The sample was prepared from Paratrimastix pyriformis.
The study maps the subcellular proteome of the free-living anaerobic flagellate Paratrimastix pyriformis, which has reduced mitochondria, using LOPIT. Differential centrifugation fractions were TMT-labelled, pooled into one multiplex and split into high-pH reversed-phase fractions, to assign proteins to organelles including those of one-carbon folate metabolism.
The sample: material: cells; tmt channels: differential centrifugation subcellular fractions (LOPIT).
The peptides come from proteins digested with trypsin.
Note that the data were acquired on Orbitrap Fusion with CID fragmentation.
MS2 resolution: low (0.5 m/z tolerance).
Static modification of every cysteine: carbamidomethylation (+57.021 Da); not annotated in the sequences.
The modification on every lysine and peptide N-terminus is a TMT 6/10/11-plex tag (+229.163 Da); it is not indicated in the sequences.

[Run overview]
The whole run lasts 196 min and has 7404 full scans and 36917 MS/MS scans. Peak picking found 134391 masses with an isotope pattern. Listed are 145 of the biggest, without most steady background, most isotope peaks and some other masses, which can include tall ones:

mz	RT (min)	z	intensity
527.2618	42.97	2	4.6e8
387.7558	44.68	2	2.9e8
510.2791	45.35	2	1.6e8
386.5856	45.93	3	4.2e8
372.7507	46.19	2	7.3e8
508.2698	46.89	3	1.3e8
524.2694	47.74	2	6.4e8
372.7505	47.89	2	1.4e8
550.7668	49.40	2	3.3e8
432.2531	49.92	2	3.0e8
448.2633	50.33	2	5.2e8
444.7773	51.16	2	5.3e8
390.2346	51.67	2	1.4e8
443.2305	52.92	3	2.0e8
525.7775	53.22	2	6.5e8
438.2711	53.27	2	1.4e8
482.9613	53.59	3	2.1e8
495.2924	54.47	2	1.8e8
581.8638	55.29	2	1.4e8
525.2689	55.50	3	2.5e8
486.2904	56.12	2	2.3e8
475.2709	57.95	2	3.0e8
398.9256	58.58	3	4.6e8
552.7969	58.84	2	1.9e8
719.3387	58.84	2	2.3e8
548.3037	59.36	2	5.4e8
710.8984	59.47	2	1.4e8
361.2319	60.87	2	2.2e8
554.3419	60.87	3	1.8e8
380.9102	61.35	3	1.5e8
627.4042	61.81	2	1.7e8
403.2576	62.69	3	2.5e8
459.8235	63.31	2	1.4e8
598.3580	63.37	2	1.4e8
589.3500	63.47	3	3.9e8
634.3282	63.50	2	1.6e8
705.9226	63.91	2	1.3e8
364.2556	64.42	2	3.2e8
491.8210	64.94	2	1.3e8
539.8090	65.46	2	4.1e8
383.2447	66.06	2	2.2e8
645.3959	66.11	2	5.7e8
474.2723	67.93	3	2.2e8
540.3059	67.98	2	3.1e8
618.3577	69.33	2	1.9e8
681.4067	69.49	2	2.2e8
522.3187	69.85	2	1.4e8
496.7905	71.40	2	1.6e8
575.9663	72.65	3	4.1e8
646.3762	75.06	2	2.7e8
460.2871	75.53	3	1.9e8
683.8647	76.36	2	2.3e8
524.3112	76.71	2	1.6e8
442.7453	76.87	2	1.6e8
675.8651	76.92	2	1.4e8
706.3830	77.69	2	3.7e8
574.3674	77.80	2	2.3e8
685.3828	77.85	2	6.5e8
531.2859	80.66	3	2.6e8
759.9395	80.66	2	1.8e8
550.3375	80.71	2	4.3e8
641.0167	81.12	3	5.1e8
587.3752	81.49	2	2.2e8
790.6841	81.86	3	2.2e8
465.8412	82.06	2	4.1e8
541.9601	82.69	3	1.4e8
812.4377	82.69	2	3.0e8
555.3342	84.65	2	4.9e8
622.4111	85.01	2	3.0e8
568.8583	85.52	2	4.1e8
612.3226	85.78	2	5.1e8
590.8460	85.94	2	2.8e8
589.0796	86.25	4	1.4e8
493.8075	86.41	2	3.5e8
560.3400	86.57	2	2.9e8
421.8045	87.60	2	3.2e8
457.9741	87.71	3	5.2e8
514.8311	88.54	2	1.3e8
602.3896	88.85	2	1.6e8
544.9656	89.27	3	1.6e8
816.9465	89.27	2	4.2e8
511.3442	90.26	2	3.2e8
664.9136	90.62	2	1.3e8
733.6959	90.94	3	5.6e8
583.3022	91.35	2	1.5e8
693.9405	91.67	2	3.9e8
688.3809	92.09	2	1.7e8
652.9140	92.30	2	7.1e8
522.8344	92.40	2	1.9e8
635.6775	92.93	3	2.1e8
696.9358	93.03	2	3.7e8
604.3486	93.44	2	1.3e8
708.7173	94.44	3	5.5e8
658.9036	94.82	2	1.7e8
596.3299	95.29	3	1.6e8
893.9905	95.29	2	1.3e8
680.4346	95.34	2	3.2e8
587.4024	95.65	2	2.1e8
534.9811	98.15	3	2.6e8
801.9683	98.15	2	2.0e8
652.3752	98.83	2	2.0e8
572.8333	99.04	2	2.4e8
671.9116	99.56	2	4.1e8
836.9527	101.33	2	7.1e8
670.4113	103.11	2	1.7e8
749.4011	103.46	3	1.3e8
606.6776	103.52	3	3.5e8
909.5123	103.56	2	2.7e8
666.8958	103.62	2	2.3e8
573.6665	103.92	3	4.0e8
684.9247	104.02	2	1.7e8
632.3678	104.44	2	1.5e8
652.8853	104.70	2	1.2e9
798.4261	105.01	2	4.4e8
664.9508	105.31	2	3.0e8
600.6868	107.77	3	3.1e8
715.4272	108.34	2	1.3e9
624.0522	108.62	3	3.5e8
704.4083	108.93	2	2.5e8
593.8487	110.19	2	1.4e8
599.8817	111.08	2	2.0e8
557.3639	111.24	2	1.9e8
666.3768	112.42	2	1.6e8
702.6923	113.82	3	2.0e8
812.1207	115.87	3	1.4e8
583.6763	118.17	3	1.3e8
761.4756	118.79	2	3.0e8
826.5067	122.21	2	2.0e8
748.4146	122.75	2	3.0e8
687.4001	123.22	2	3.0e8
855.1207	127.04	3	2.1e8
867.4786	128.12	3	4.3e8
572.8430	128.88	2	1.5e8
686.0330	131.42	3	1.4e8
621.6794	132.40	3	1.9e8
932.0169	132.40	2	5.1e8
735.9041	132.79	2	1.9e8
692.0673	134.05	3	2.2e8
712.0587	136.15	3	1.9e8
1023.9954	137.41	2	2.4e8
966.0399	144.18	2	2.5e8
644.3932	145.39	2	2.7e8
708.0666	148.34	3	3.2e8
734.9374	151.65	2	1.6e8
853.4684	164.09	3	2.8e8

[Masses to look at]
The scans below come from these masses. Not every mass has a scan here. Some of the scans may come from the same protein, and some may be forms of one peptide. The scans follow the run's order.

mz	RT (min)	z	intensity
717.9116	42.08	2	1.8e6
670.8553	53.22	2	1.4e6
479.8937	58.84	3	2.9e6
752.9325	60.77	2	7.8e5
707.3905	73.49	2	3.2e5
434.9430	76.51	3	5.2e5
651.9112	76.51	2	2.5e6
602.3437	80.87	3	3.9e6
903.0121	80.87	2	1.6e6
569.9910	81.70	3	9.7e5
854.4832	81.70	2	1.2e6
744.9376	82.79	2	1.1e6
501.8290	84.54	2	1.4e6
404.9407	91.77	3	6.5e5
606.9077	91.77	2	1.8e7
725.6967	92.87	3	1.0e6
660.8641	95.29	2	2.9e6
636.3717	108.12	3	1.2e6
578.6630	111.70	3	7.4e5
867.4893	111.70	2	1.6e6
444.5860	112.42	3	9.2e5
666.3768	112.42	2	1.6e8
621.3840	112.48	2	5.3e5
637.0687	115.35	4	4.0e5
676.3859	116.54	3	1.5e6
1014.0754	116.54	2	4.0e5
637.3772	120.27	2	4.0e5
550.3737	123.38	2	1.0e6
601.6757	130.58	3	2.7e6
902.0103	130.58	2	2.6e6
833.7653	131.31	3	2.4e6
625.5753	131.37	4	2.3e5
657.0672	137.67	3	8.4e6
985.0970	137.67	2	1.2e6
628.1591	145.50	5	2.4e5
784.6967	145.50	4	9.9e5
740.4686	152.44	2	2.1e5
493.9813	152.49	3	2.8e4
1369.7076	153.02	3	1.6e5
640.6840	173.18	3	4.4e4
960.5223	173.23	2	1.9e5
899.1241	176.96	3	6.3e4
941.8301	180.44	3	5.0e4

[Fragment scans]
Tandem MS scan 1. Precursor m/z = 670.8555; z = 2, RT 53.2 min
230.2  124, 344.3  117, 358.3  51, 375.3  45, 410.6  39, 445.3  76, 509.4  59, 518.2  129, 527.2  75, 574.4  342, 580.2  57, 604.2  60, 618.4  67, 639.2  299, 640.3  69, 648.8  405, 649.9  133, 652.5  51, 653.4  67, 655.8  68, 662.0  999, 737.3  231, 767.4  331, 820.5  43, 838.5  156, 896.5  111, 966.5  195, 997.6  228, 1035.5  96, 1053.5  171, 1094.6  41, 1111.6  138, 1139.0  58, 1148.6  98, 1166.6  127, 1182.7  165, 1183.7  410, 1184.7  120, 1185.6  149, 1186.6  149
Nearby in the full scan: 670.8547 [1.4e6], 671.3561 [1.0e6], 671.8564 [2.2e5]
Sequence: NTEYTQSLR - high, 99%
Fragment annotation:
m/z 344.3: b1
m/z 358.3: y3-NH3
m/z 375.3: y3
m/z 445.3: b2
m/z 574.4: b3
m/z 662.0: prec-H2O 2+
m/z 737.3: b4
m/z 767.4: y6
m/z 820.5: b5-H2O
m/z 838.5: b5
m/z 896.5: y7
m/z 966.5: b6
m/z 997.6: y8
m/z 1035.5: b7-H2O
m/z 1053.5: b7
m/z 1148.6: b8-H2O
m/z 1166.6: b8

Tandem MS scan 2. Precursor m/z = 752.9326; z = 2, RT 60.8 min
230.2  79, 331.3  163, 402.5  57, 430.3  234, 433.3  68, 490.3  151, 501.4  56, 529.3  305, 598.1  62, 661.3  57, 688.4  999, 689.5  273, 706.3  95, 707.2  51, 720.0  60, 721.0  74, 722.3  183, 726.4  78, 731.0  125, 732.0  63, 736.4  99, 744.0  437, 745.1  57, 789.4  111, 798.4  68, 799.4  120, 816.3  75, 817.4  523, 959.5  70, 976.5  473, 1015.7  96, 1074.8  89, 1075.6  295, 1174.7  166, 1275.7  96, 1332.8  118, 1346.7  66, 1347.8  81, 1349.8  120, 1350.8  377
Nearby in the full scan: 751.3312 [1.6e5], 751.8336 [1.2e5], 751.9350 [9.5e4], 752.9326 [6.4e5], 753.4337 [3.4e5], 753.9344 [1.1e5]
Sequence: TVVCQPTGGK - high, 99%
Fragment annotation:
m/z 331.3: b1
m/z 402.5: a2
m/z 430.3: b2
m/z 433.3: y2
m/z 490.3: y3
m/z 501.4: a3
m/z 529.3: b3
m/z 661.3: a4
m/z 688.4: y5
m/z 744.0: prec-H2O 2+
m/z 798.4: y6-H2O
m/z 799.4: b5-H2O or y6-NH3
m/z 816.3: y6
m/z 817.4: b5
m/z 959.5: y7-NH3
m/z 976.5: y7
m/z 1015.7: b7
m/z 1075.6: y8
m/z 1174.7: y9

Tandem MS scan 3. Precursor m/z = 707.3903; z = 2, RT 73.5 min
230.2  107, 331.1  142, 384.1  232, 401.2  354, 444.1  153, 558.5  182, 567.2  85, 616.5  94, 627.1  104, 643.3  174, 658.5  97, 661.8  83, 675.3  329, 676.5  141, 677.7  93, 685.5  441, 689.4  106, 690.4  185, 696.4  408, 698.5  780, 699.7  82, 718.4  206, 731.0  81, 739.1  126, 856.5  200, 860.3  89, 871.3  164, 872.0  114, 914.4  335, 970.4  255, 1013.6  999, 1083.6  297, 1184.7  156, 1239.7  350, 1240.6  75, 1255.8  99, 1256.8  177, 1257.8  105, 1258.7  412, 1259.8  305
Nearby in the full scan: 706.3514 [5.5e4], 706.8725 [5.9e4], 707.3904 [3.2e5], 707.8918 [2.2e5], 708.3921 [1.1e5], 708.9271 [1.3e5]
Sequence: TLNCPVVPER - high, 99%
Fragment annotation:
m/z 331.1: b1
m/z 384.1: y3-NH3
m/z 401.2: y3
m/z 444.1: b2
m/z 558.5: b3
m/z 690.4: a4
m/z 696.4: y6
m/z 698.5: prec-H2O 2+
m/z 718.4: b4
m/z 856.5: y7
m/z 914.4: b6
m/z 970.4: y8
m/z 1013.6: b7
m/z 1083.6: y9
m/z 1239.7: b9
m/z 1240.6: b9 isotope

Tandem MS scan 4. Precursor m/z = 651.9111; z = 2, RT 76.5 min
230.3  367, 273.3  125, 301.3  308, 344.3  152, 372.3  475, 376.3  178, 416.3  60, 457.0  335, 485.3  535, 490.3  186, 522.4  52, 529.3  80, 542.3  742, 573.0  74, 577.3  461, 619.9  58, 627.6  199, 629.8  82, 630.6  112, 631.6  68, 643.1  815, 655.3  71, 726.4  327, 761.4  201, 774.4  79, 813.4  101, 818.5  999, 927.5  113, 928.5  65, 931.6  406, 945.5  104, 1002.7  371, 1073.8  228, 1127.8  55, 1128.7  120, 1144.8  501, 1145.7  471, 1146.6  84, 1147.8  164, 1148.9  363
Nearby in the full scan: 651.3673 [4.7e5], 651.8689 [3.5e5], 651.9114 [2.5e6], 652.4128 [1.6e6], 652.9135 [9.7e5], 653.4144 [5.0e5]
Sequence: AALGIASNK - high, 99%
Fragment annotation:
m/z 273.3: a1
m/z 301.3: b1
m/z 344.3: a2
m/z 372.3: b2
m/z 376.3: y1
m/z 485.3: b3
m/z 490.3: y2
m/z 542.3: b4
m/z 577.3: y3
m/z 643.1: prec-H2O 2+
m/z 655.3: b5
m/z 726.4: b6
m/z 761.4: y5
m/z 813.4: b7
m/z 818.5: y6
m/z 927.5: b8
m/z 928.5: b8 isotope
m/z 931.6: y7
m/z 1002.7: y8

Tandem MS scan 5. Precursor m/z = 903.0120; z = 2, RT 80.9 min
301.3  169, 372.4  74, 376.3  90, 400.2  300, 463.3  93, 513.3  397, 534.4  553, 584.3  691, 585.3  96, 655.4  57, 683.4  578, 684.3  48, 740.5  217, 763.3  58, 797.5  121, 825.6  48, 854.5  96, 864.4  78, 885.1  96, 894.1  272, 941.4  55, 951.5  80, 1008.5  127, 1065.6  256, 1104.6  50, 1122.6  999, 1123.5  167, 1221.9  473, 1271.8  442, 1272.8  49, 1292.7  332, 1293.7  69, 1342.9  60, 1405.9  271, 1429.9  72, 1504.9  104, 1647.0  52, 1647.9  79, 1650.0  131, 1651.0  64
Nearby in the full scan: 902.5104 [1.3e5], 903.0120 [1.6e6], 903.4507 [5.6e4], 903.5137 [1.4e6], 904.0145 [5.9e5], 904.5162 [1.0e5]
Sequence: AVLAVGGGSTNDASK - high, 99%
Fragment annotation:
m/z 301.3: b1
m/z 372.4: a2
m/z 376.3: y1
m/z 400.2: b2
m/z 463.3: y2
m/z 513.3: b3
m/z 534.4: y3
m/z 584.3: b4
m/z 585.3: b4 isotope
m/z 655.4: a5
m/z 683.4: b5
m/z 684.3: b5 isotope
m/z 740.5: b6
m/z 763.3: y5
m/z 797.5: b7
m/z 854.5: b8
m/z 864.4: y6
m/z 894.1: prec-H2O 2+
m/z 941.4: b9
m/z 951.5: y7
m/z 1008.5: y8
m/z 1065.6: y9
m/z 1104.6: y10-H2O
m/z 1122.6: y10
m/z 1123.5: y10 isotope
m/z 1221.9: y11
m/z 1271.8: b12
m/z 1272.8: b12 isotope
m/z 1292.7: y12
m/z 1293.7: y12 isotope
m/z 1342.9: b13
m/z 1405.9: y13
m/z 1429.9: b14
m/z 1504.9: y14

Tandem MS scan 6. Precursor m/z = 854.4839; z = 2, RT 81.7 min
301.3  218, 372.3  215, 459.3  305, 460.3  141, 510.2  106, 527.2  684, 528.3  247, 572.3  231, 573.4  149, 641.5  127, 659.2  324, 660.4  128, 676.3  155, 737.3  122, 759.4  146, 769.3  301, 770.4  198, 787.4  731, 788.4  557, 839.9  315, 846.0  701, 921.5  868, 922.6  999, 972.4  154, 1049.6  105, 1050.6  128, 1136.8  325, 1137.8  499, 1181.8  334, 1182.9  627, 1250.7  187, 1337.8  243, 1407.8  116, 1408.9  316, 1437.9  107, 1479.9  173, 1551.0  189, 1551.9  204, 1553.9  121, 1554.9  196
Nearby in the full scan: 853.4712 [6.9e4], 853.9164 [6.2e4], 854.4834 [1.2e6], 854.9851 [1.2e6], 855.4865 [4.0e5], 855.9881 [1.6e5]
Sequence: AASLSQPSPIPASPR - high, 99%
Fragment annotation:
m/z 301.3: b1
m/z 372.3: b2
m/z 459.3: b3
m/z 510.2: y5-NH3
m/z 527.2: y5
m/z 528.3: y5 isotope
m/z 572.3: b4
m/z 641.5: b5-H2O
m/z 659.2: b5
m/z 660.4: b5 isotope
m/z 737.3: y7
m/z 759.4: a6
m/z 787.4: b6
m/z 921.5: y9
m/z 1049.6: y10
m/z 1050.6: b9-H2O
m/z 1136.8: y11
m/z 1181.8: b10
m/z 1250.7: a11
m/z 1407.8: y14

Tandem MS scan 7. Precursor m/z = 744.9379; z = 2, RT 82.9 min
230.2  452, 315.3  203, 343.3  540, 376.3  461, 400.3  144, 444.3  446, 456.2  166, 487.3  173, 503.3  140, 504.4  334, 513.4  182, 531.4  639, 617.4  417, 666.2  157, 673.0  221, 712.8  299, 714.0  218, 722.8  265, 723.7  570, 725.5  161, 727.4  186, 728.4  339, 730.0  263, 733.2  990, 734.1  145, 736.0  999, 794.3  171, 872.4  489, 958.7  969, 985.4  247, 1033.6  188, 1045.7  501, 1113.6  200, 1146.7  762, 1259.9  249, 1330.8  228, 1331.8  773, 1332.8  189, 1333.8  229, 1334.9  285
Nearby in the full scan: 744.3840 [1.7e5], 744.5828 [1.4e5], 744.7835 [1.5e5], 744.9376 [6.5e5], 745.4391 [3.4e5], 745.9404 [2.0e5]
Sequence: LTSPDEIQK - high, 99%
Fragment annotation:
m/z 315.3: a1
m/z 343.3: b1
m/z 376.3: y1
m/z 444.3: b2
m/z 487.3: y2-NH3
m/z 503.3: a3
m/z 504.4: y2
m/z 513.4: b3-H2O
m/z 531.4: b3
m/z 617.4: y3
m/z 725.5: b5-H2O
m/z 736.0: prec-H2O 2+
m/z 872.4: b6
m/z 958.7: y6
m/z 1045.7: y7
m/z 1113.6: b8
m/z 1146.7: y8

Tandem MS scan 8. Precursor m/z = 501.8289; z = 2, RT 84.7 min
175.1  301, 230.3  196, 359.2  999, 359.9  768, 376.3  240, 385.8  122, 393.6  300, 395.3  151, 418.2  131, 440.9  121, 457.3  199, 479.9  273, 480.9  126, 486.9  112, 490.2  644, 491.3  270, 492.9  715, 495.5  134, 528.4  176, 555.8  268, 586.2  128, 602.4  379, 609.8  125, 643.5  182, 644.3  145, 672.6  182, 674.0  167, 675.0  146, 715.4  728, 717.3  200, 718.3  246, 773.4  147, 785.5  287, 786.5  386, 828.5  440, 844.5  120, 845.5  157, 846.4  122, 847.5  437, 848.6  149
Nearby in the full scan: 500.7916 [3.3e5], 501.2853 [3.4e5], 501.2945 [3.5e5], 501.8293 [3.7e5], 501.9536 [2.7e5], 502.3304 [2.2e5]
Sequence: unknown

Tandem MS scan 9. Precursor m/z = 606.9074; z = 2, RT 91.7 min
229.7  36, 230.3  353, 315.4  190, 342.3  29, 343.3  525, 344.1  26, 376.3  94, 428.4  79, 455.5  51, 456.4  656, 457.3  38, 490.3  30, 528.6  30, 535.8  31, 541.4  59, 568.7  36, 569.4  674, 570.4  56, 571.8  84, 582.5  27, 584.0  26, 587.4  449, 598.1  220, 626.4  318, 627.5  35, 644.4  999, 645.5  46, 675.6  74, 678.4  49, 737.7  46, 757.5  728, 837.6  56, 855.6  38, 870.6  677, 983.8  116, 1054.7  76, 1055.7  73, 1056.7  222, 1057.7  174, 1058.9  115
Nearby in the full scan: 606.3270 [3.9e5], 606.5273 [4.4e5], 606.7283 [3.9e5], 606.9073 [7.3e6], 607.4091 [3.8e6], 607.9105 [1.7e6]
Sequence: IILGPNK - high, 99%
Fragment annotation:
m/z 315.4: a1
m/z 343.3: b1
m/z 376.3: y1
m/z 428.4: a2
m/z 456.4: b2
m/z 457.3: b2 isotope
m/z 490.3: y2
m/z 541.4: a3
m/z 569.4: b3
m/z 587.4: y3
m/z 598.1: prec-H2O 2+
m/z 626.4: b4
m/z 644.4: y4
m/z 645.5: y4 isotope
m/z 757.5: y5
m/z 837.6: b6
m/z 870.6: y6

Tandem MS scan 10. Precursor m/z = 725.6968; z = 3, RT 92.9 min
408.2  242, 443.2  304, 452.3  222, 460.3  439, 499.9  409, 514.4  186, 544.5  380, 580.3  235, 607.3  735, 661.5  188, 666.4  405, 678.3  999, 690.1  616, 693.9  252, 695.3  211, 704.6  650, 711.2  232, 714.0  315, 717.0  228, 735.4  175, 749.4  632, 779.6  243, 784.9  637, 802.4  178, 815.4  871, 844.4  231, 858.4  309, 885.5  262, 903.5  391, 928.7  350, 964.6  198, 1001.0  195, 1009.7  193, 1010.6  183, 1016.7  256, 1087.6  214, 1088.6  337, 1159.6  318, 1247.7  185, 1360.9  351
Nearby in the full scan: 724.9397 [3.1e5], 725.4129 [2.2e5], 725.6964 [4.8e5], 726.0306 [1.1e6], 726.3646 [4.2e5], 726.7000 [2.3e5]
Sequence: IGNACGTIACLHAFGNNR - high, 99%
Fragment annotation:
m/z 408.2: y7 2+
m/z 452.3: b7 2+
m/z 460.3: y4
m/z 514.4: b3
m/z 544.5: b9 2+
m/z 580.3: y10 2+
m/z 607.3: y5
m/z 661.5: y6-NH3
m/z 678.3: y6
m/z 749.4: b12 2+
m/z 784.9: b13 2+
m/z 802.4: b6
m/z 815.4: y7
m/z 858.4: b14 2+
m/z 885.5: b7-H2O
m/z 903.5: b7
m/z 928.7: y8
m/z 1001.0: b17 2+
m/z 1016.7: b8
m/z 1087.6: b9
m/z 1088.6: y9
m/z 1159.6: y10
m/z 1247.7: b10
m/z 1360.9: b11

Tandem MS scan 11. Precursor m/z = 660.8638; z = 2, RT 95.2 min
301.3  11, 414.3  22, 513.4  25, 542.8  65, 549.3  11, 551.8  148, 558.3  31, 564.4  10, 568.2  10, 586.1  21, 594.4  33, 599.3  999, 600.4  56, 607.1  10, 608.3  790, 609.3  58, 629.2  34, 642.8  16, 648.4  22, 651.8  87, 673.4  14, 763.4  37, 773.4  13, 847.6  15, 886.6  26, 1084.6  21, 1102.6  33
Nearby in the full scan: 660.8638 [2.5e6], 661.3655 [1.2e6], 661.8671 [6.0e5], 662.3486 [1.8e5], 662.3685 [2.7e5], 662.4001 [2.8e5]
Sequence: QTVAGSIDTIS - fairly high, 90%
Fragment annotation:
m/z 551.8: b9 2+
m/z 558.3: b3
m/z 651.8: prec-H2O 2+
m/z 763.4: y8
m/z 773.4: b6
m/z 886.6: b7
m/z 1084.6: b9-H2O
m/z 1102.6: b9

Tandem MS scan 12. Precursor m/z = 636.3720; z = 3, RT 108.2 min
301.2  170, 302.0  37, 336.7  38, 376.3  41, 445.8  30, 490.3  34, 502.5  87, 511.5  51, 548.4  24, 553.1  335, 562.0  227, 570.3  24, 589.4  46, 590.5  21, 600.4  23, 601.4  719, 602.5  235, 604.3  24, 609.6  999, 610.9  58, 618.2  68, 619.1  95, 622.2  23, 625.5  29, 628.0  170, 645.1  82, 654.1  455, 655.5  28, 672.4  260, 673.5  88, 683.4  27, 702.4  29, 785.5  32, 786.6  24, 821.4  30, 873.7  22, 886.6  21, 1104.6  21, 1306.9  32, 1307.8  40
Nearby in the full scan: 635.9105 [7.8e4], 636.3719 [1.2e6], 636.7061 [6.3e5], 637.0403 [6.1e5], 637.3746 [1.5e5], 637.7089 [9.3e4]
Sequence: ATNSFASLTIAPQK - high, 99%
Fragment annotation:
m/z 301.2: b1
m/z 336.7: y4 2+
m/z 376.3: y1
m/z 445.8: b7-H2O 2+
m/z 502.5: b8-H2O 2+
m/z 553.1: b9-H2O 2+
m/z 562.0: b9 2+
m/z 570.3: y9-H2O 2+
m/z 601.4: y3
m/z 602.5: y3 isotope
m/z 609.6: b10-H2O 2+
m/z 645.1: b11-H2O 2+
m/z 654.1: b11 2+
m/z 655.5: y4-NH3
m/z 672.4: y4
m/z 673.5: y4 isotope
m/z 702.4: b12 2+
m/z 785.5: y5
m/z 821.4: b6
m/z 886.6: y6
m/z 1104.6: b9-H2O

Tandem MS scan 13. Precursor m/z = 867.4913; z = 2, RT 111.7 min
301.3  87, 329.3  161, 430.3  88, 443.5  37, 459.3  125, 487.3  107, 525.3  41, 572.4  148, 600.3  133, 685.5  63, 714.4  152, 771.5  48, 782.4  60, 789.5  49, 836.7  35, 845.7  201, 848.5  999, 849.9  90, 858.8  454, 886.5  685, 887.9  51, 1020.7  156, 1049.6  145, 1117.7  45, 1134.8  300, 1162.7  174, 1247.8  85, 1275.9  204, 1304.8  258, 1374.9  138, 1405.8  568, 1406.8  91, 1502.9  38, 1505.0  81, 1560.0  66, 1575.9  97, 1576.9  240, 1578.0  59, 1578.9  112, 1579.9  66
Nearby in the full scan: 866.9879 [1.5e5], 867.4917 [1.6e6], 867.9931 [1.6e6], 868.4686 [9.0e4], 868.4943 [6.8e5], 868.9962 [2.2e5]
Sequence: VTGLNGDYLIVQGR - high, 99%
Fragment annotation:
m/z 301.3: a1
m/z 329.3: b1
m/z 430.3: b2
m/z 459.3: y4 or a3
m/z 487.3: b3
m/z 572.4: y5
m/z 600.3: b4
m/z 685.5: y6
m/z 714.4: b5
m/z 771.5: b6
m/z 848.5: y7
m/z 858.8: prec-H2O 2+
m/z 886.5: b7
m/z 1020.7: y9
m/z 1049.6: b8
m/z 1117.7: y10-NH3
m/z 1134.8: y10
m/z 1162.7: b9
m/z 1247.8: y11
m/z 1275.9: b10
m/z 1304.8: y12
m/z 1374.9: b11
m/z 1405.8: y13
m/z 1406.8: y13 isotope
m/z 1502.9: b12
m/z 1560.0: b13

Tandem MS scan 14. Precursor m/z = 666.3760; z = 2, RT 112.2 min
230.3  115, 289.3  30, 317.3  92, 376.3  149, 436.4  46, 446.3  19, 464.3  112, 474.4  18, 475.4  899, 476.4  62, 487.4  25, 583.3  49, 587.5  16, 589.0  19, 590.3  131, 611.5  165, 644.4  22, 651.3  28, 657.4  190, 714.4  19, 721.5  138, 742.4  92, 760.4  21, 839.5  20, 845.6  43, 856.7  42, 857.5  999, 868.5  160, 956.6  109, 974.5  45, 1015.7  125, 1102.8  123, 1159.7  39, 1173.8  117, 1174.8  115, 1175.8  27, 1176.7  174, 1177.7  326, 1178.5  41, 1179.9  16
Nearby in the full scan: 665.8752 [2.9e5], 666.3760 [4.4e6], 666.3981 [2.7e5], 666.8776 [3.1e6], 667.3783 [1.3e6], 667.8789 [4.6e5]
Sequence: SFFMDVK - high, 99%
Fragment annotation:
m/z 289.3: a1
m/z 317.3: b1
m/z 376.3: y1
m/z 436.4: a2
m/z 446.3: b2-H2O
m/z 464.3: b2
m/z 475.4: y2
m/z 476.4: y2 isotope
m/z 583.3: a3
m/z 590.3: y3
m/z 611.5: b3
m/z 657.4: prec-H2O 2+
m/z 721.5: y4
m/z 742.4: b4
m/z 839.5: b5-H2O
m/z 857.5: b5
m/z 868.5: y5
m/z 956.6: b6
m/z 1015.7: y6

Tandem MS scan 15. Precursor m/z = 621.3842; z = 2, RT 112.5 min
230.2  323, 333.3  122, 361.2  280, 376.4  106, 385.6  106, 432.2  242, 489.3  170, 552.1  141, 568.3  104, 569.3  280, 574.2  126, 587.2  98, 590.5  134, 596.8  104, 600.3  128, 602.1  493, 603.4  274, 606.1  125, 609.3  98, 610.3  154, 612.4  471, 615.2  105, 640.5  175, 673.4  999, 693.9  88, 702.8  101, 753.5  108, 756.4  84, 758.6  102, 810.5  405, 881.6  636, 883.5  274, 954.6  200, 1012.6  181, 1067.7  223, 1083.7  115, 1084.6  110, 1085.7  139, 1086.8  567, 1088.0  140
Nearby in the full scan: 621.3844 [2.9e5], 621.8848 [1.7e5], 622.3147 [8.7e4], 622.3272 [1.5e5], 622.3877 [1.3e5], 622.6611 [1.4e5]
Sequence: MAGLAPLALR - high, 99%
Fragment annotation:
m/z 333.3: a1
m/z 361.2: b1
m/z 432.2: b2
m/z 489.3: b3
m/z 569.3: y5
m/z 612.4: prec-H2O 2+
m/z 640.5: y6
m/z 673.4: b5
m/z 753.5: y7
m/z 810.5: y8
m/z 881.6: y9
m/z 883.5: b7
m/z 954.6: b8
m/z 1067.7: b9

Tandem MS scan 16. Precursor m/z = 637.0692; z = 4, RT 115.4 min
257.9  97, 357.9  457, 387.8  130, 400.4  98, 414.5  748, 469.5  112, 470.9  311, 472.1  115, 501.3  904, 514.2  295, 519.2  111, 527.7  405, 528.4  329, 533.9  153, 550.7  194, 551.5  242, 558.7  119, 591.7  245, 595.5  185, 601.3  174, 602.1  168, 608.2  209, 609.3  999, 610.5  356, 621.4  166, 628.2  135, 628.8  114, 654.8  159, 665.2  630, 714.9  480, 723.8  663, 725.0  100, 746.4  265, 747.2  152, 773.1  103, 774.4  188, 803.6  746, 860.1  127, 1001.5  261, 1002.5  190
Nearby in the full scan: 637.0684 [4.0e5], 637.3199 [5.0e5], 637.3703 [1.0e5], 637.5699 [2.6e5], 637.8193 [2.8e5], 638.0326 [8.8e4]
Sequence: FHAELLNYIDVPCM(ox)DLHGR - high, 99%
Fragment annotation:
m/z 257.9: b2 2+
m/z 357.9: b4 2+
m/z 414.5: b5 2+
m/z 470.9: b6 2+
m/z 501.3: y8 2+
m/z 514.2: b2
m/z 527.7: b7 2+
m/z 550.7: y9 2+
m/z 608.2: y10 2+
m/z 609.3: b8 2+
m/z 665.2: y11 2+
m/z 723.8: b10 2+ or y18 3+
m/z 746.4: y12 2+
m/z 773.1: b11 2+
m/z 803.6: y13 2+
m/z 860.1: y14 2+
m/z 1001.5: y8
m/z 1002.5: y8 isotope

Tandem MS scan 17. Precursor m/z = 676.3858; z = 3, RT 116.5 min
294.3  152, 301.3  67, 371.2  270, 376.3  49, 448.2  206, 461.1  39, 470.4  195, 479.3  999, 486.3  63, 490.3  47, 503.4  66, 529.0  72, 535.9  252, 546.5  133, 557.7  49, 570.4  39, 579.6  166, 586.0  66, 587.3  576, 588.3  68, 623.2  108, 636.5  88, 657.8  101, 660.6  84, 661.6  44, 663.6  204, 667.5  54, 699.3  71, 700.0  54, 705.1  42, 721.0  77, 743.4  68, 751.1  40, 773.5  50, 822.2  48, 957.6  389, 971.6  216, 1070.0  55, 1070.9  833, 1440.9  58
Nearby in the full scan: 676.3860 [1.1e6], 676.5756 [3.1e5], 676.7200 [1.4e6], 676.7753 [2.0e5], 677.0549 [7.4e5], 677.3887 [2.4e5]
Sequence: TLIGELDVPSGEPNK - high, 99%
Fragment annotation:
m/z 294.3: y3 2+
m/z 376.3: y1
m/z 470.4: y7-H2O 2+
m/z 479.3: y7 2+
m/z 486.3: b7 2+
m/z 490.3: y2
m/z 529.0: y8 2+
m/z 535.9: b8 2+
m/z 570.4: y3-NH3
m/z 587.3: y3
m/z 588.3: y3 isotope
m/z 721.0: b12 2+
m/z 743.4: b5
m/z 773.5: y5
m/z 957.6: y7
m/z 971.6: b7
m/z 1070.9: b8
m/z 1440.9: b12

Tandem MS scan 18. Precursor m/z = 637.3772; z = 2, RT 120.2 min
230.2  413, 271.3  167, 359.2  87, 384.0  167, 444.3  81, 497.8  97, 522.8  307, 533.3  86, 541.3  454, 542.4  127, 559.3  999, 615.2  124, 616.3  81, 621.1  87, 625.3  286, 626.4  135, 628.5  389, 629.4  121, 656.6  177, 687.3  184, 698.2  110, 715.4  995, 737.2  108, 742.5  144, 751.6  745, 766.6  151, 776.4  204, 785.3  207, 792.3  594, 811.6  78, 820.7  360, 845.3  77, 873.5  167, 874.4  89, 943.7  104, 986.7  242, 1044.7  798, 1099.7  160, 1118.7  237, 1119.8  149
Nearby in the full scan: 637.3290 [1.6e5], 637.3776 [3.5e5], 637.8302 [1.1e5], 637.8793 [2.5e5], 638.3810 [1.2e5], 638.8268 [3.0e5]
Sequence: TLDQWLLR - fairly high, 95%
Fragment annotation:
m/z 444.3: b2
m/z 541.3: b3-H2O
m/z 542.4: b3-H2O isotope
m/z 559.3: b3
m/z 628.5: prec-H2O 2+
m/z 687.3: b4
m/z 715.4: y5
m/z 845.3: a5
m/z 873.5: b5
m/z 874.4: b5 isotope
m/z 943.7: y7
m/z 986.7: b6
m/z 1099.7: b7

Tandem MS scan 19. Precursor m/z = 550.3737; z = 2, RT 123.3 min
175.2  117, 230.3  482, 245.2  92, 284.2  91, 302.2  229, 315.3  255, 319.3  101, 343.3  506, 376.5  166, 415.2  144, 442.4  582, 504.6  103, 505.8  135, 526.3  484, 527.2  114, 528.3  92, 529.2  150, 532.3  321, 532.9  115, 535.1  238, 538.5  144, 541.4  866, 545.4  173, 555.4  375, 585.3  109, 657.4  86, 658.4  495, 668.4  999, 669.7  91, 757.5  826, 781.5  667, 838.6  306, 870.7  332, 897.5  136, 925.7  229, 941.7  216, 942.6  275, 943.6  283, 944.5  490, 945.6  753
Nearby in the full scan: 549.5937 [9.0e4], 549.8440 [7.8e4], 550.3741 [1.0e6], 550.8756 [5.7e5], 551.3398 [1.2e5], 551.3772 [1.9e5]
Sequence: LVLLLGSR - high, 99%
Fragment annotation:
m/z 175.2: y1
m/z 245.2: y2-NH3
m/z 302.2: y3-NH3
m/z 315.3: a1
m/z 319.3: y3
m/z 343.3: b1
m/z 415.2: y4-NH3
m/z 442.4: b2
m/z 541.4: prec-H2O 2+
m/z 545.4: y5
m/z 555.4: b3
m/z 658.4: y6
m/z 668.4: b4
m/z 757.5: y7
m/z 781.5: b5
m/z 838.6: b6
m/z 925.7: b7

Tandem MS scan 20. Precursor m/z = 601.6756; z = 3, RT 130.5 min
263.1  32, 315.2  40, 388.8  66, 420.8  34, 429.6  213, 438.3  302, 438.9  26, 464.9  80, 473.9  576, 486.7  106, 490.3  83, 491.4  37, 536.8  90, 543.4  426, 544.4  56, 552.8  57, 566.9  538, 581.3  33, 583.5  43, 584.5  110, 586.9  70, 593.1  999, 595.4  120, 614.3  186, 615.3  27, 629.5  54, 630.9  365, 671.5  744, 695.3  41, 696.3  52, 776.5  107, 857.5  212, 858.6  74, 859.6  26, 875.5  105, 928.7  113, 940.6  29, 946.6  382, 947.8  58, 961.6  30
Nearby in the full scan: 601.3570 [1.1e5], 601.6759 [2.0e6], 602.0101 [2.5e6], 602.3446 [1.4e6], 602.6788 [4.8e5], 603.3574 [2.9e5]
Sequence: LSAQFVAWGAPASLR - high, 99%
Fragment annotation:
m/z 429.6: y8 2+
m/z 438.3: b6 2+
m/z 473.9: b7 2+
m/z 543.4: y5
m/z 544.4: y5 isotope
m/z 566.9: b8 2+
m/z 595.4: b9 2+
m/z 614.3: y6
m/z 615.3: y6 isotope
m/z 629.5: b4
m/z 630.9: b10 2+
m/z 671.5: y7
m/z 776.5: b5
m/z 857.5: y8
m/z 875.5: b6
m/z 928.7: y9 or b7-H2O
m/z 946.6: b7
m/z 947.8: b7 isotope

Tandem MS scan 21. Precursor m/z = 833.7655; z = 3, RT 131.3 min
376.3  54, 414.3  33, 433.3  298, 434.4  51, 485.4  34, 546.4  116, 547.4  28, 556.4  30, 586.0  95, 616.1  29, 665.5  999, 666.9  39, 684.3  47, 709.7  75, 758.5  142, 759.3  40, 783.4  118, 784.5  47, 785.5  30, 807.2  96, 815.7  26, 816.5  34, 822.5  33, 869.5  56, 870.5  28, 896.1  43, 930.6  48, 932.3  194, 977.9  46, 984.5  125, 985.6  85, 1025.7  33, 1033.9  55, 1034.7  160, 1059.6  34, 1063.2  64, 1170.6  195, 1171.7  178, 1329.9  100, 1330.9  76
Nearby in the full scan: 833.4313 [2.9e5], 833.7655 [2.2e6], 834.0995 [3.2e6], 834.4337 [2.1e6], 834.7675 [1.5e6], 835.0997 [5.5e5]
Sequence: AIAAGAVM(ox)EGNVWDCYLGK - high, 99%
Fragment annotation:
m/z 376.3: y1
m/z 414.3: b2
m/z 433.3: y2
m/z 434.4: y2 isotope
m/z 485.4: b3
m/z 546.4: y3
m/z 547.4: y3 isotope
m/z 556.4: b4
m/z 586.0: y7 2+
m/z 665.5: b12 2+
m/z 684.3: b6
m/z 758.5: b13 2+
m/z 783.4: b7
m/z 784.5: b7 isotope
m/z 807.2: b14-H2O 2+
m/z 869.5: y5
m/z 870.5: y5 isotope
m/z 896.1: b15 2+
m/z 930.6: b8
m/z 984.5: y6
m/z 985.6: y6 isotope
m/z 1033.9: b17 2+
m/z 1059.6: b9
m/z 1170.6: y7
m/z 1171.7: y7 isotope
m/z 1329.9: b12
m/z 1330.9: b12 isotope

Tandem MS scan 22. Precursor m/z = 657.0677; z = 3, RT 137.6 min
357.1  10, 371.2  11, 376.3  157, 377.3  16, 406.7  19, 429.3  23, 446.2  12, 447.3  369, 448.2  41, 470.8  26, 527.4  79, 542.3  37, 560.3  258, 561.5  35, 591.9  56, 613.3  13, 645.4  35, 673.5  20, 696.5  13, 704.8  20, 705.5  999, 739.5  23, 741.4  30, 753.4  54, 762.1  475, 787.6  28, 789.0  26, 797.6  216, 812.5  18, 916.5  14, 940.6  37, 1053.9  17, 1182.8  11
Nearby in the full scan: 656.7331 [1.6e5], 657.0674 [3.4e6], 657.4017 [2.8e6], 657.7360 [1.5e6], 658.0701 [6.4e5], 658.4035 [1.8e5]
Sequence: VANVQAQLENLIAK - high, 99%
Fragment annotation:
m/z 376.3: y1
m/z 377.3: y1 isotope
m/z 429.3: y2-H2O
m/z 447.3: y2
m/z 448.2: y2 isotope
m/z 470.8: b7 2+
m/z 527.4: b8 2+
m/z 560.3: y3
m/z 561.5: y3 isotope
m/z 591.9: b9 2+
m/z 673.5: y4
m/z 705.5: b11 2+
m/z 741.4: b5
m/z 762.1: b12 2+
m/z 787.6: y5
m/z 797.6: b13 2+
m/z 812.5: b6
m/z 940.6: b7

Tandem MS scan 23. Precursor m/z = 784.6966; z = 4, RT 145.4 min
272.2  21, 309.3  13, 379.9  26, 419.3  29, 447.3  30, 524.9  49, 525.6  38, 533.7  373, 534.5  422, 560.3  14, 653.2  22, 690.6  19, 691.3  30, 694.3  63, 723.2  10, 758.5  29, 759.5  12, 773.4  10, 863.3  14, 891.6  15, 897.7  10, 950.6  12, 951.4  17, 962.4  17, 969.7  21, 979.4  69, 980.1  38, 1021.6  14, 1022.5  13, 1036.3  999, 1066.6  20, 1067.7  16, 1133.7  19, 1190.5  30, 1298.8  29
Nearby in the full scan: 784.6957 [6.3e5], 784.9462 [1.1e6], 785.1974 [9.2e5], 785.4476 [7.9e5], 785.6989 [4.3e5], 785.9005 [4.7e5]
Sequence: VVASLQAAGVEHVDFFGIPPNPTLAK - fairly high, 90%
Fragment annotation:
m/z 379.9: y5 2+
m/z 447.3: y2
m/z 533.7: y8 2+
m/z 758.5: y5
m/z 759.5: y5 isotope
m/z 979.4: b17 2+
m/z 1066.6: y8
m/z 1067.7: y8 isotope

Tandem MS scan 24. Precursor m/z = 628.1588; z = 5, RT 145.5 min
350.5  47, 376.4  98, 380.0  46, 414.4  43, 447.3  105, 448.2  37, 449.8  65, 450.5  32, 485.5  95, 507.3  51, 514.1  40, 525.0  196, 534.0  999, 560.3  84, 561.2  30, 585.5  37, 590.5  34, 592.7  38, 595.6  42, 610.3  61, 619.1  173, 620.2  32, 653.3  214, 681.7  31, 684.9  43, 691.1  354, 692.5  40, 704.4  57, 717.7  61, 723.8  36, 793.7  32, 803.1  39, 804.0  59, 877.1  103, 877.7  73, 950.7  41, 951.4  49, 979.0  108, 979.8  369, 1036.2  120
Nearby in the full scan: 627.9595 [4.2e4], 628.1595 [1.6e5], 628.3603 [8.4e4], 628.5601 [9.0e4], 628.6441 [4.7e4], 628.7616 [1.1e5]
Sequence: VVASLQAAGVEHVDFFGIPPNPTLAK picked at isotope +1 - fairly high, 90%
Fragment annotation:
m/z 376.4: y1
m/z 447.3: y2
m/z 448.2: y2 isotope
m/z 485.5: y7 2+ or b8 2+
m/z 534.0: y8 2+
m/z 560.3: y3
m/z 561.2: y3 isotope
m/z 590.5: y9 2+
m/z 619.1: y10 2+
m/z 692.5: y11 2+
m/z 877.1: b15 2+
m/z 950.7: b16 2+
m/z 979.0: b17 2+

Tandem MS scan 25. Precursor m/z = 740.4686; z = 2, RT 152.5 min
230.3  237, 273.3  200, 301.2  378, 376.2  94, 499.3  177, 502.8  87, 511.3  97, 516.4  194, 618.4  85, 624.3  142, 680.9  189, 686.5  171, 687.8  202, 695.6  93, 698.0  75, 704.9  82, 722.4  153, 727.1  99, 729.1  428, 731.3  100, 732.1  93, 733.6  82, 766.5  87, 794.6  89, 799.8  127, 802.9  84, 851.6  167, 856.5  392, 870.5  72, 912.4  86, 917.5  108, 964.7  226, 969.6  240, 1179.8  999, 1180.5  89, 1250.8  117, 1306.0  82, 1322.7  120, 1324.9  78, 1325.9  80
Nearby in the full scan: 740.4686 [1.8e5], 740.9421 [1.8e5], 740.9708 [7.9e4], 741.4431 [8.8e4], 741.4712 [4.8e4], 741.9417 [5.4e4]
Sequence: APLLGLGLPMLR - high, 99%
Fragment annotation:
m/z 273.3: a1
m/z 301.2: b1
m/z 499.3: y4-NH3
m/z 511.3: b3
m/z 516.4: y4
m/z 624.3: b4
m/z 686.5: y6
m/z 794.6: b6
m/z 851.6: b7
m/z 856.5: y8
m/z 964.7: b8
m/z 969.6: y9
m/z 1179.8: y11
m/z 1306.0: b11

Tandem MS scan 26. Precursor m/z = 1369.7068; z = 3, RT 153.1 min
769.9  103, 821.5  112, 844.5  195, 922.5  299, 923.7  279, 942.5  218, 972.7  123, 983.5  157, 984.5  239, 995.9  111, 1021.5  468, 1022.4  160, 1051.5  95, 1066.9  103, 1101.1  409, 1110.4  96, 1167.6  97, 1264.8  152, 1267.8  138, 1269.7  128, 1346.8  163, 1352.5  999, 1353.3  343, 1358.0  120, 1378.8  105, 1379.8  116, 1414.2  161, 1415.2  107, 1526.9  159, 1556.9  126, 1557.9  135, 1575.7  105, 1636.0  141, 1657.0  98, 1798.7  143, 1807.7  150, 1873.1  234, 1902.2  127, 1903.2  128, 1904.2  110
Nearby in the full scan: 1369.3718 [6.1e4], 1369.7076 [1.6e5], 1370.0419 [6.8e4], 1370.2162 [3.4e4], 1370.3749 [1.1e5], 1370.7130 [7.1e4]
Sequence: AAAPENSLPLYTVLTM(ox)SGTASEYNN(deam)GSVVTNTETK picked at isotope +1 - low, 50%; or AAAPENSLPLYTVLTM(ox)SGTASEYNNGSVVTNTETK picked at isotope +2 - very low, 30%; or AAAPENSLPLYTVLTM(ox)SGTASEYN(deam)NGSVVTNTETK picked at isotope +1 - very low, 5%
Fragment annotation (first sequence):
m/z 821.5: y5
m/z 922.5: y6
m/z 972.7: y16 2+
m/z 983.5: b8
m/z 1021.5: y7
m/z 1022.4: y7 isotope
m/z 1051.5: y18 2+
m/z 1264.8: y10
m/z 1379.8: y11
m/z 1556.9: b13
m/z 1557.9: b13 isotope

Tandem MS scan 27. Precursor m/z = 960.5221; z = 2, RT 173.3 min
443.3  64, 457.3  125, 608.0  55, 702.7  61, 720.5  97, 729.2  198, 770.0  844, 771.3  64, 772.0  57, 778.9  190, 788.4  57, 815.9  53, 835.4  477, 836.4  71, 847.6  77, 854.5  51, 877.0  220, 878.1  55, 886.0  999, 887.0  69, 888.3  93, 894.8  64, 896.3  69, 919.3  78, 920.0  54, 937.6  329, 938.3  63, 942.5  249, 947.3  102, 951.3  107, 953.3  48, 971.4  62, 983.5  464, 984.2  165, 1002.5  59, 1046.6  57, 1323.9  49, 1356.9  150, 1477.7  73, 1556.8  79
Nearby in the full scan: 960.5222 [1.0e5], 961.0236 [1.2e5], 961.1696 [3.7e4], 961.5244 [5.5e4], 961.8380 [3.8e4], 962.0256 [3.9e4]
Sequence: AAAPENSLPLYTVLTM - fairly high, 90%
Fragment annotation:
m/z 443.3: b3
m/z 937.6: y8
m/z 951.3: prec-H2O 2+
m/z 983.5: b8
m/z 1356.9: b11
m/z 1477.7: y13
m/z 1556.8: b13

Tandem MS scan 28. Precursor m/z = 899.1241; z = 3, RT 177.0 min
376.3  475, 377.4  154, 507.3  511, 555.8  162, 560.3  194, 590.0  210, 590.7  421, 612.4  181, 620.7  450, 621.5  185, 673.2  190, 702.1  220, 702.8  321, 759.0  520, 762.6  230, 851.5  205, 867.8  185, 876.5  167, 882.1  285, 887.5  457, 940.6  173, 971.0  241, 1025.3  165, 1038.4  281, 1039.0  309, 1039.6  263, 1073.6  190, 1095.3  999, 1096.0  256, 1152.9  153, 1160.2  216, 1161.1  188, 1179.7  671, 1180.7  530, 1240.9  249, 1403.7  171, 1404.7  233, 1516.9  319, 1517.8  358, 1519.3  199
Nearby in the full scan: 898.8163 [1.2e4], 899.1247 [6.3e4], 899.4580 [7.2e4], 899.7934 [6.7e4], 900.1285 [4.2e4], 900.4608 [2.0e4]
Sequence: VFDFAMNGEYLPFEDAIMK - fairly high, 90%
Fragment annotation:
m/z 376.3: y1
m/z 377.4: y1 isotope
m/z 507.3: y2
m/z 590.7: y8 2+
m/z 620.7: y3
m/z 621.5: y3 isotope
m/z 702.8: b10 2+
m/z 759.0: b11 2+
m/z 940.6: b6
m/z 1095.3: b17 2+
m/z 1179.7: y8
m/z 1180.7: y8 isotope
m/z 1240.9: b9
m/z 1403.7: b10
m/z 1516.9: b11
m/z 1517.8: b11 isotope

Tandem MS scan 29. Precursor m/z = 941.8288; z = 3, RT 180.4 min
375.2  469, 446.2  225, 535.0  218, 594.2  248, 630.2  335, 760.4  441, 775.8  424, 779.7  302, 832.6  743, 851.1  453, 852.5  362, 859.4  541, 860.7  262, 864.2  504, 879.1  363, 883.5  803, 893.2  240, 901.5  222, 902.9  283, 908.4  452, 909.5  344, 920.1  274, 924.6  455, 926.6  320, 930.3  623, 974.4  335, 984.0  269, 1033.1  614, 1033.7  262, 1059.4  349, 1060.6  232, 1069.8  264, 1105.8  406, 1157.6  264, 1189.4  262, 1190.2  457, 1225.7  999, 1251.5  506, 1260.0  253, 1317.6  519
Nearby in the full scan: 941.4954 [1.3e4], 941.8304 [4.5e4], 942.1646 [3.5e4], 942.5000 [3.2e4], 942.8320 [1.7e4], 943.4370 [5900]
Sequence: MAISNAQLEAEYLTSLVQDAASLR - fairly high, 90%
Fragment annotation:
m/z 375.2: y3
m/z 446.2: y4
m/z 760.4: y7
m/z 775.8: b12 2+
m/z 832.6: b13 2+
m/z 859.4: y8
m/z 926.6: b15 2+
m/z 1059.4: y10
m/z 1060.6: y10 isotope
m/z 1189.4: b20 2+
m/z 1260.0: b22-H2O 2+ or b22-NH3 2+

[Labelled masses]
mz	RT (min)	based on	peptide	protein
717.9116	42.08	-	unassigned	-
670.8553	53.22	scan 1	NTEYTQSLR	Dynein regulatory complex protein 1 (A0ABQ8UGR8)
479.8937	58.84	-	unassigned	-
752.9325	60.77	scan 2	TVVCQPTGGK	40S ribosomal protein S27 (A0ABQ8UUK6)
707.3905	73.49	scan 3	TLNCPVVPER	Uncharacterized protein (A0ABQ8UV63)
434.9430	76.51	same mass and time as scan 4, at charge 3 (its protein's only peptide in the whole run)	AALGIASNK	t-SNARE coiled-coil homology domain-containing protein (A0ABQ8UK93) (rests on one peptide)
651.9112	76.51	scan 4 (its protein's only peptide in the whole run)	AALGIASNK	t-SNARE coiled-coil homology domain-containing protein (A0ABQ8UK93) (rests on one peptide)
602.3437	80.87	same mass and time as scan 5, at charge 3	AVLAVGGGSTNDASK	NADH-dependent butanol dehydrogenase A (A0ABQ8UVA6)
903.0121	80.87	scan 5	AVLAVGGGSTNDASK	NADH-dependent butanol dehydrogenase A (A0ABQ8UVA6)
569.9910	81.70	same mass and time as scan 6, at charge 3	AASLSQPSPIPASPR	Uncharacterized protein (A0ABQ8V1E3)
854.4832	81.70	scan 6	AASLSQPSPIPASPR	Uncharacterized protein (A0ABQ8V1E3)
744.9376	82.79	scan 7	LTSPDEIQK	Dynein regulatory complex protein 1 (A0ABQ8UGR8)
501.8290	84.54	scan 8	unassigned	-
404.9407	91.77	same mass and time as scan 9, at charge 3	IILGPNK	NADH-dependent butanol dehydrogenase A (A0ABQ8UVA6)
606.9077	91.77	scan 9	IILGPNK	NADH-dependent butanol dehydrogenase A (A0ABQ8UVA6)
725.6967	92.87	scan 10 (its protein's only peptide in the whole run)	IGNACGTIACLHAFGNNR	Ubiquitin carboxyl-terminal hydrolase (A0ABQ8UVM1) (rests on one peptide)
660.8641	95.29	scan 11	QTVAGSIDTIS	NADH-dependent butanol dehydrogenase A (A0ABQ8UVA6)
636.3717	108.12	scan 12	ATNSFASLTIAPQK	Uncharacterized protein (A0ABQ8V1E3)
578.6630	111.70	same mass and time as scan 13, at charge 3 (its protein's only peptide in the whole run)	VTGLNGDYLIVQGR	Radial spoke head protein 9 homolog (A0ABQ8UFW8) (rests on one peptide)
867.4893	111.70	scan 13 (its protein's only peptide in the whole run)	VTGLNGDYLIVQGR	Radial spoke head protein 9 homolog (A0ABQ8UFW8) (rests on one peptide)
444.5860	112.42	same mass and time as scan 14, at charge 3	SFFMDVK	40S ribosomal protein S27 (A0ABQ8UUK6)
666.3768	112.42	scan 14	SFFMDVK	40S ribosomal protein S27 (A0ABQ8UUK6)
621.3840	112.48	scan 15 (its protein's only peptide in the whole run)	MAGLAPLALR	Elongator complex protein 1 (A0ABQ8UKK3) (rests on one peptide)
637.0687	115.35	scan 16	FHAELLNYIDVPCM(ox)DLHGR	ATP-dependent RNA helicase (A0ABQ8U2U5)
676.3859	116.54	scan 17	TLIGELDVPSGEPNK	Uncharacterized protein (A0ABQ8V1E3)
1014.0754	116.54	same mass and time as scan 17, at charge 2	TLIGELDVPSGEPNK	Uncharacterized protein (A0ABQ8V1E3)
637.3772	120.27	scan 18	TLDQWLLR	Uncharacterized protein (A0ABQ8UV63)
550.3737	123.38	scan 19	LVLLLGSR	Uncharacterized protein (A0ABQ8V1E3)
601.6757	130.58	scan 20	LSAQFVAWGAPASLR	NADH-dependent butanol dehydrogenase A (A0ABQ8UVA6)
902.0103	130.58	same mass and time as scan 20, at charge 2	LSAQFVAWGAPASLR	NADH-dependent butanol dehydrogenase A (A0ABQ8UVA6)
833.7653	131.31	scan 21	AIAAGAVM(ox)EGNVWDCYLGK	NADH-dependent butanol dehydrogenase A (A0ABQ8UVA6)
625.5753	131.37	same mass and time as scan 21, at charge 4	AIAAGAVM(ox)EGNVWDCYLGK	NADH-dependent butanol dehydrogenase A (A0ABQ8UVA6)
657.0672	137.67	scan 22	VANVQAQLENLIAK	ATP-dependent RNA helicase (A0ABQ8U2U5)
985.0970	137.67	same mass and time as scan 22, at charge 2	VANVQAQLENLIAK	ATP-dependent RNA helicase (A0ABQ8U2U5)
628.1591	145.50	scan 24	VVASLQAAGVEHVDFFGIPPNPTLAK picked at isotope +1	NADH-dependent butanol dehydrogenase A (A0ABQ8UVA6)
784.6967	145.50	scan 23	VVASLQAAGVEHVDFFGIPPNPTLAK	NADH-dependent butanol dehydrogenase A (A0ABQ8UVA6)
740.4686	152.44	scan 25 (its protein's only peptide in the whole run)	APLLGLGLPMLR	Separase (A0ABQ8UWF0) (rests on one peptide)
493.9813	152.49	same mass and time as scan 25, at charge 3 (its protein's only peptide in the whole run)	APLLGLGLPMLR	Separase (A0ABQ8UWF0) (rests on one peptide)
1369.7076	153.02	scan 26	AAAPENSLPLYTVLTM(ox)SGTASEYNN(deam)GSVVTNTETK picked at isotope +1 (uncertain)	NADH-dependent butanol dehydrogenase A (A0ABQ8UVA6)
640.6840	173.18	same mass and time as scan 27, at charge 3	AAAPENSLPLYTVLTM	NADH-dependent butanol dehydrogenase A (A0ABQ8UVA6)
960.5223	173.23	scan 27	AAAPENSLPLYTVLTM	NADH-dependent butanol dehydrogenase A (A0ABQ8UVA6)
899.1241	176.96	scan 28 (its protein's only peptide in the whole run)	VFDFAMNGEYLPFEDAIMK	RNA ligase domain-containing protein (A0ABQ8UL70) (rests on one peptide)
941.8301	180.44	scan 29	MAISNAQLEAEYLTSLVQDAASLR	Uncharacterized protein (A0ABQ8UV63)

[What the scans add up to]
- Scans 1 and 7: 2 peptides of Dynein regulatory complex protein 1 (PAPYR_6946, A0ABQ8UGR8). These scans cover residues 87-95 and 126-134 of its 754 residues.
- Scans 2 and 14: 2 peptides of 40S ribosomal protein S27 (PAPYR_833, A0ABQ8UUK6). These scans cover residues 34-40 and 65-74 of its 87 residues.
- Scans 3, 18 and 29: 3 peptides of Uncharacterized protein (PAPYR_221, A0ABQ8UV63). These scans cover residues 6-29, 56-65 and 163-170 of its 857 residues.
- Scans 5, 9, 11, 20, 21, 23, 24, 26 and 27: 8 peptides of NADH-dependent butanol dehydrogenase A (PAPYR_276, A0ABQ8UVA6). These scans cover residues 13-19, 53-78, 93-161, 189-199 and 329-343 of its 824 residues.
- Scans 6, 12, 17 and 19: 4 peptides of Uncharacterized protein (PAPYR_113, A0ABQ8V1E3). These scans cover residues 3-16, 42-56, 89-96 and 1040-1054 of its 1118 residues.
- Scans 16 and 22: 2 peptides of ATP-dependent RNA helicase (PAPYR_11923, A0ABQ8U2U5). These scans cover residues 92-110 and 210-223 of its 352 residues.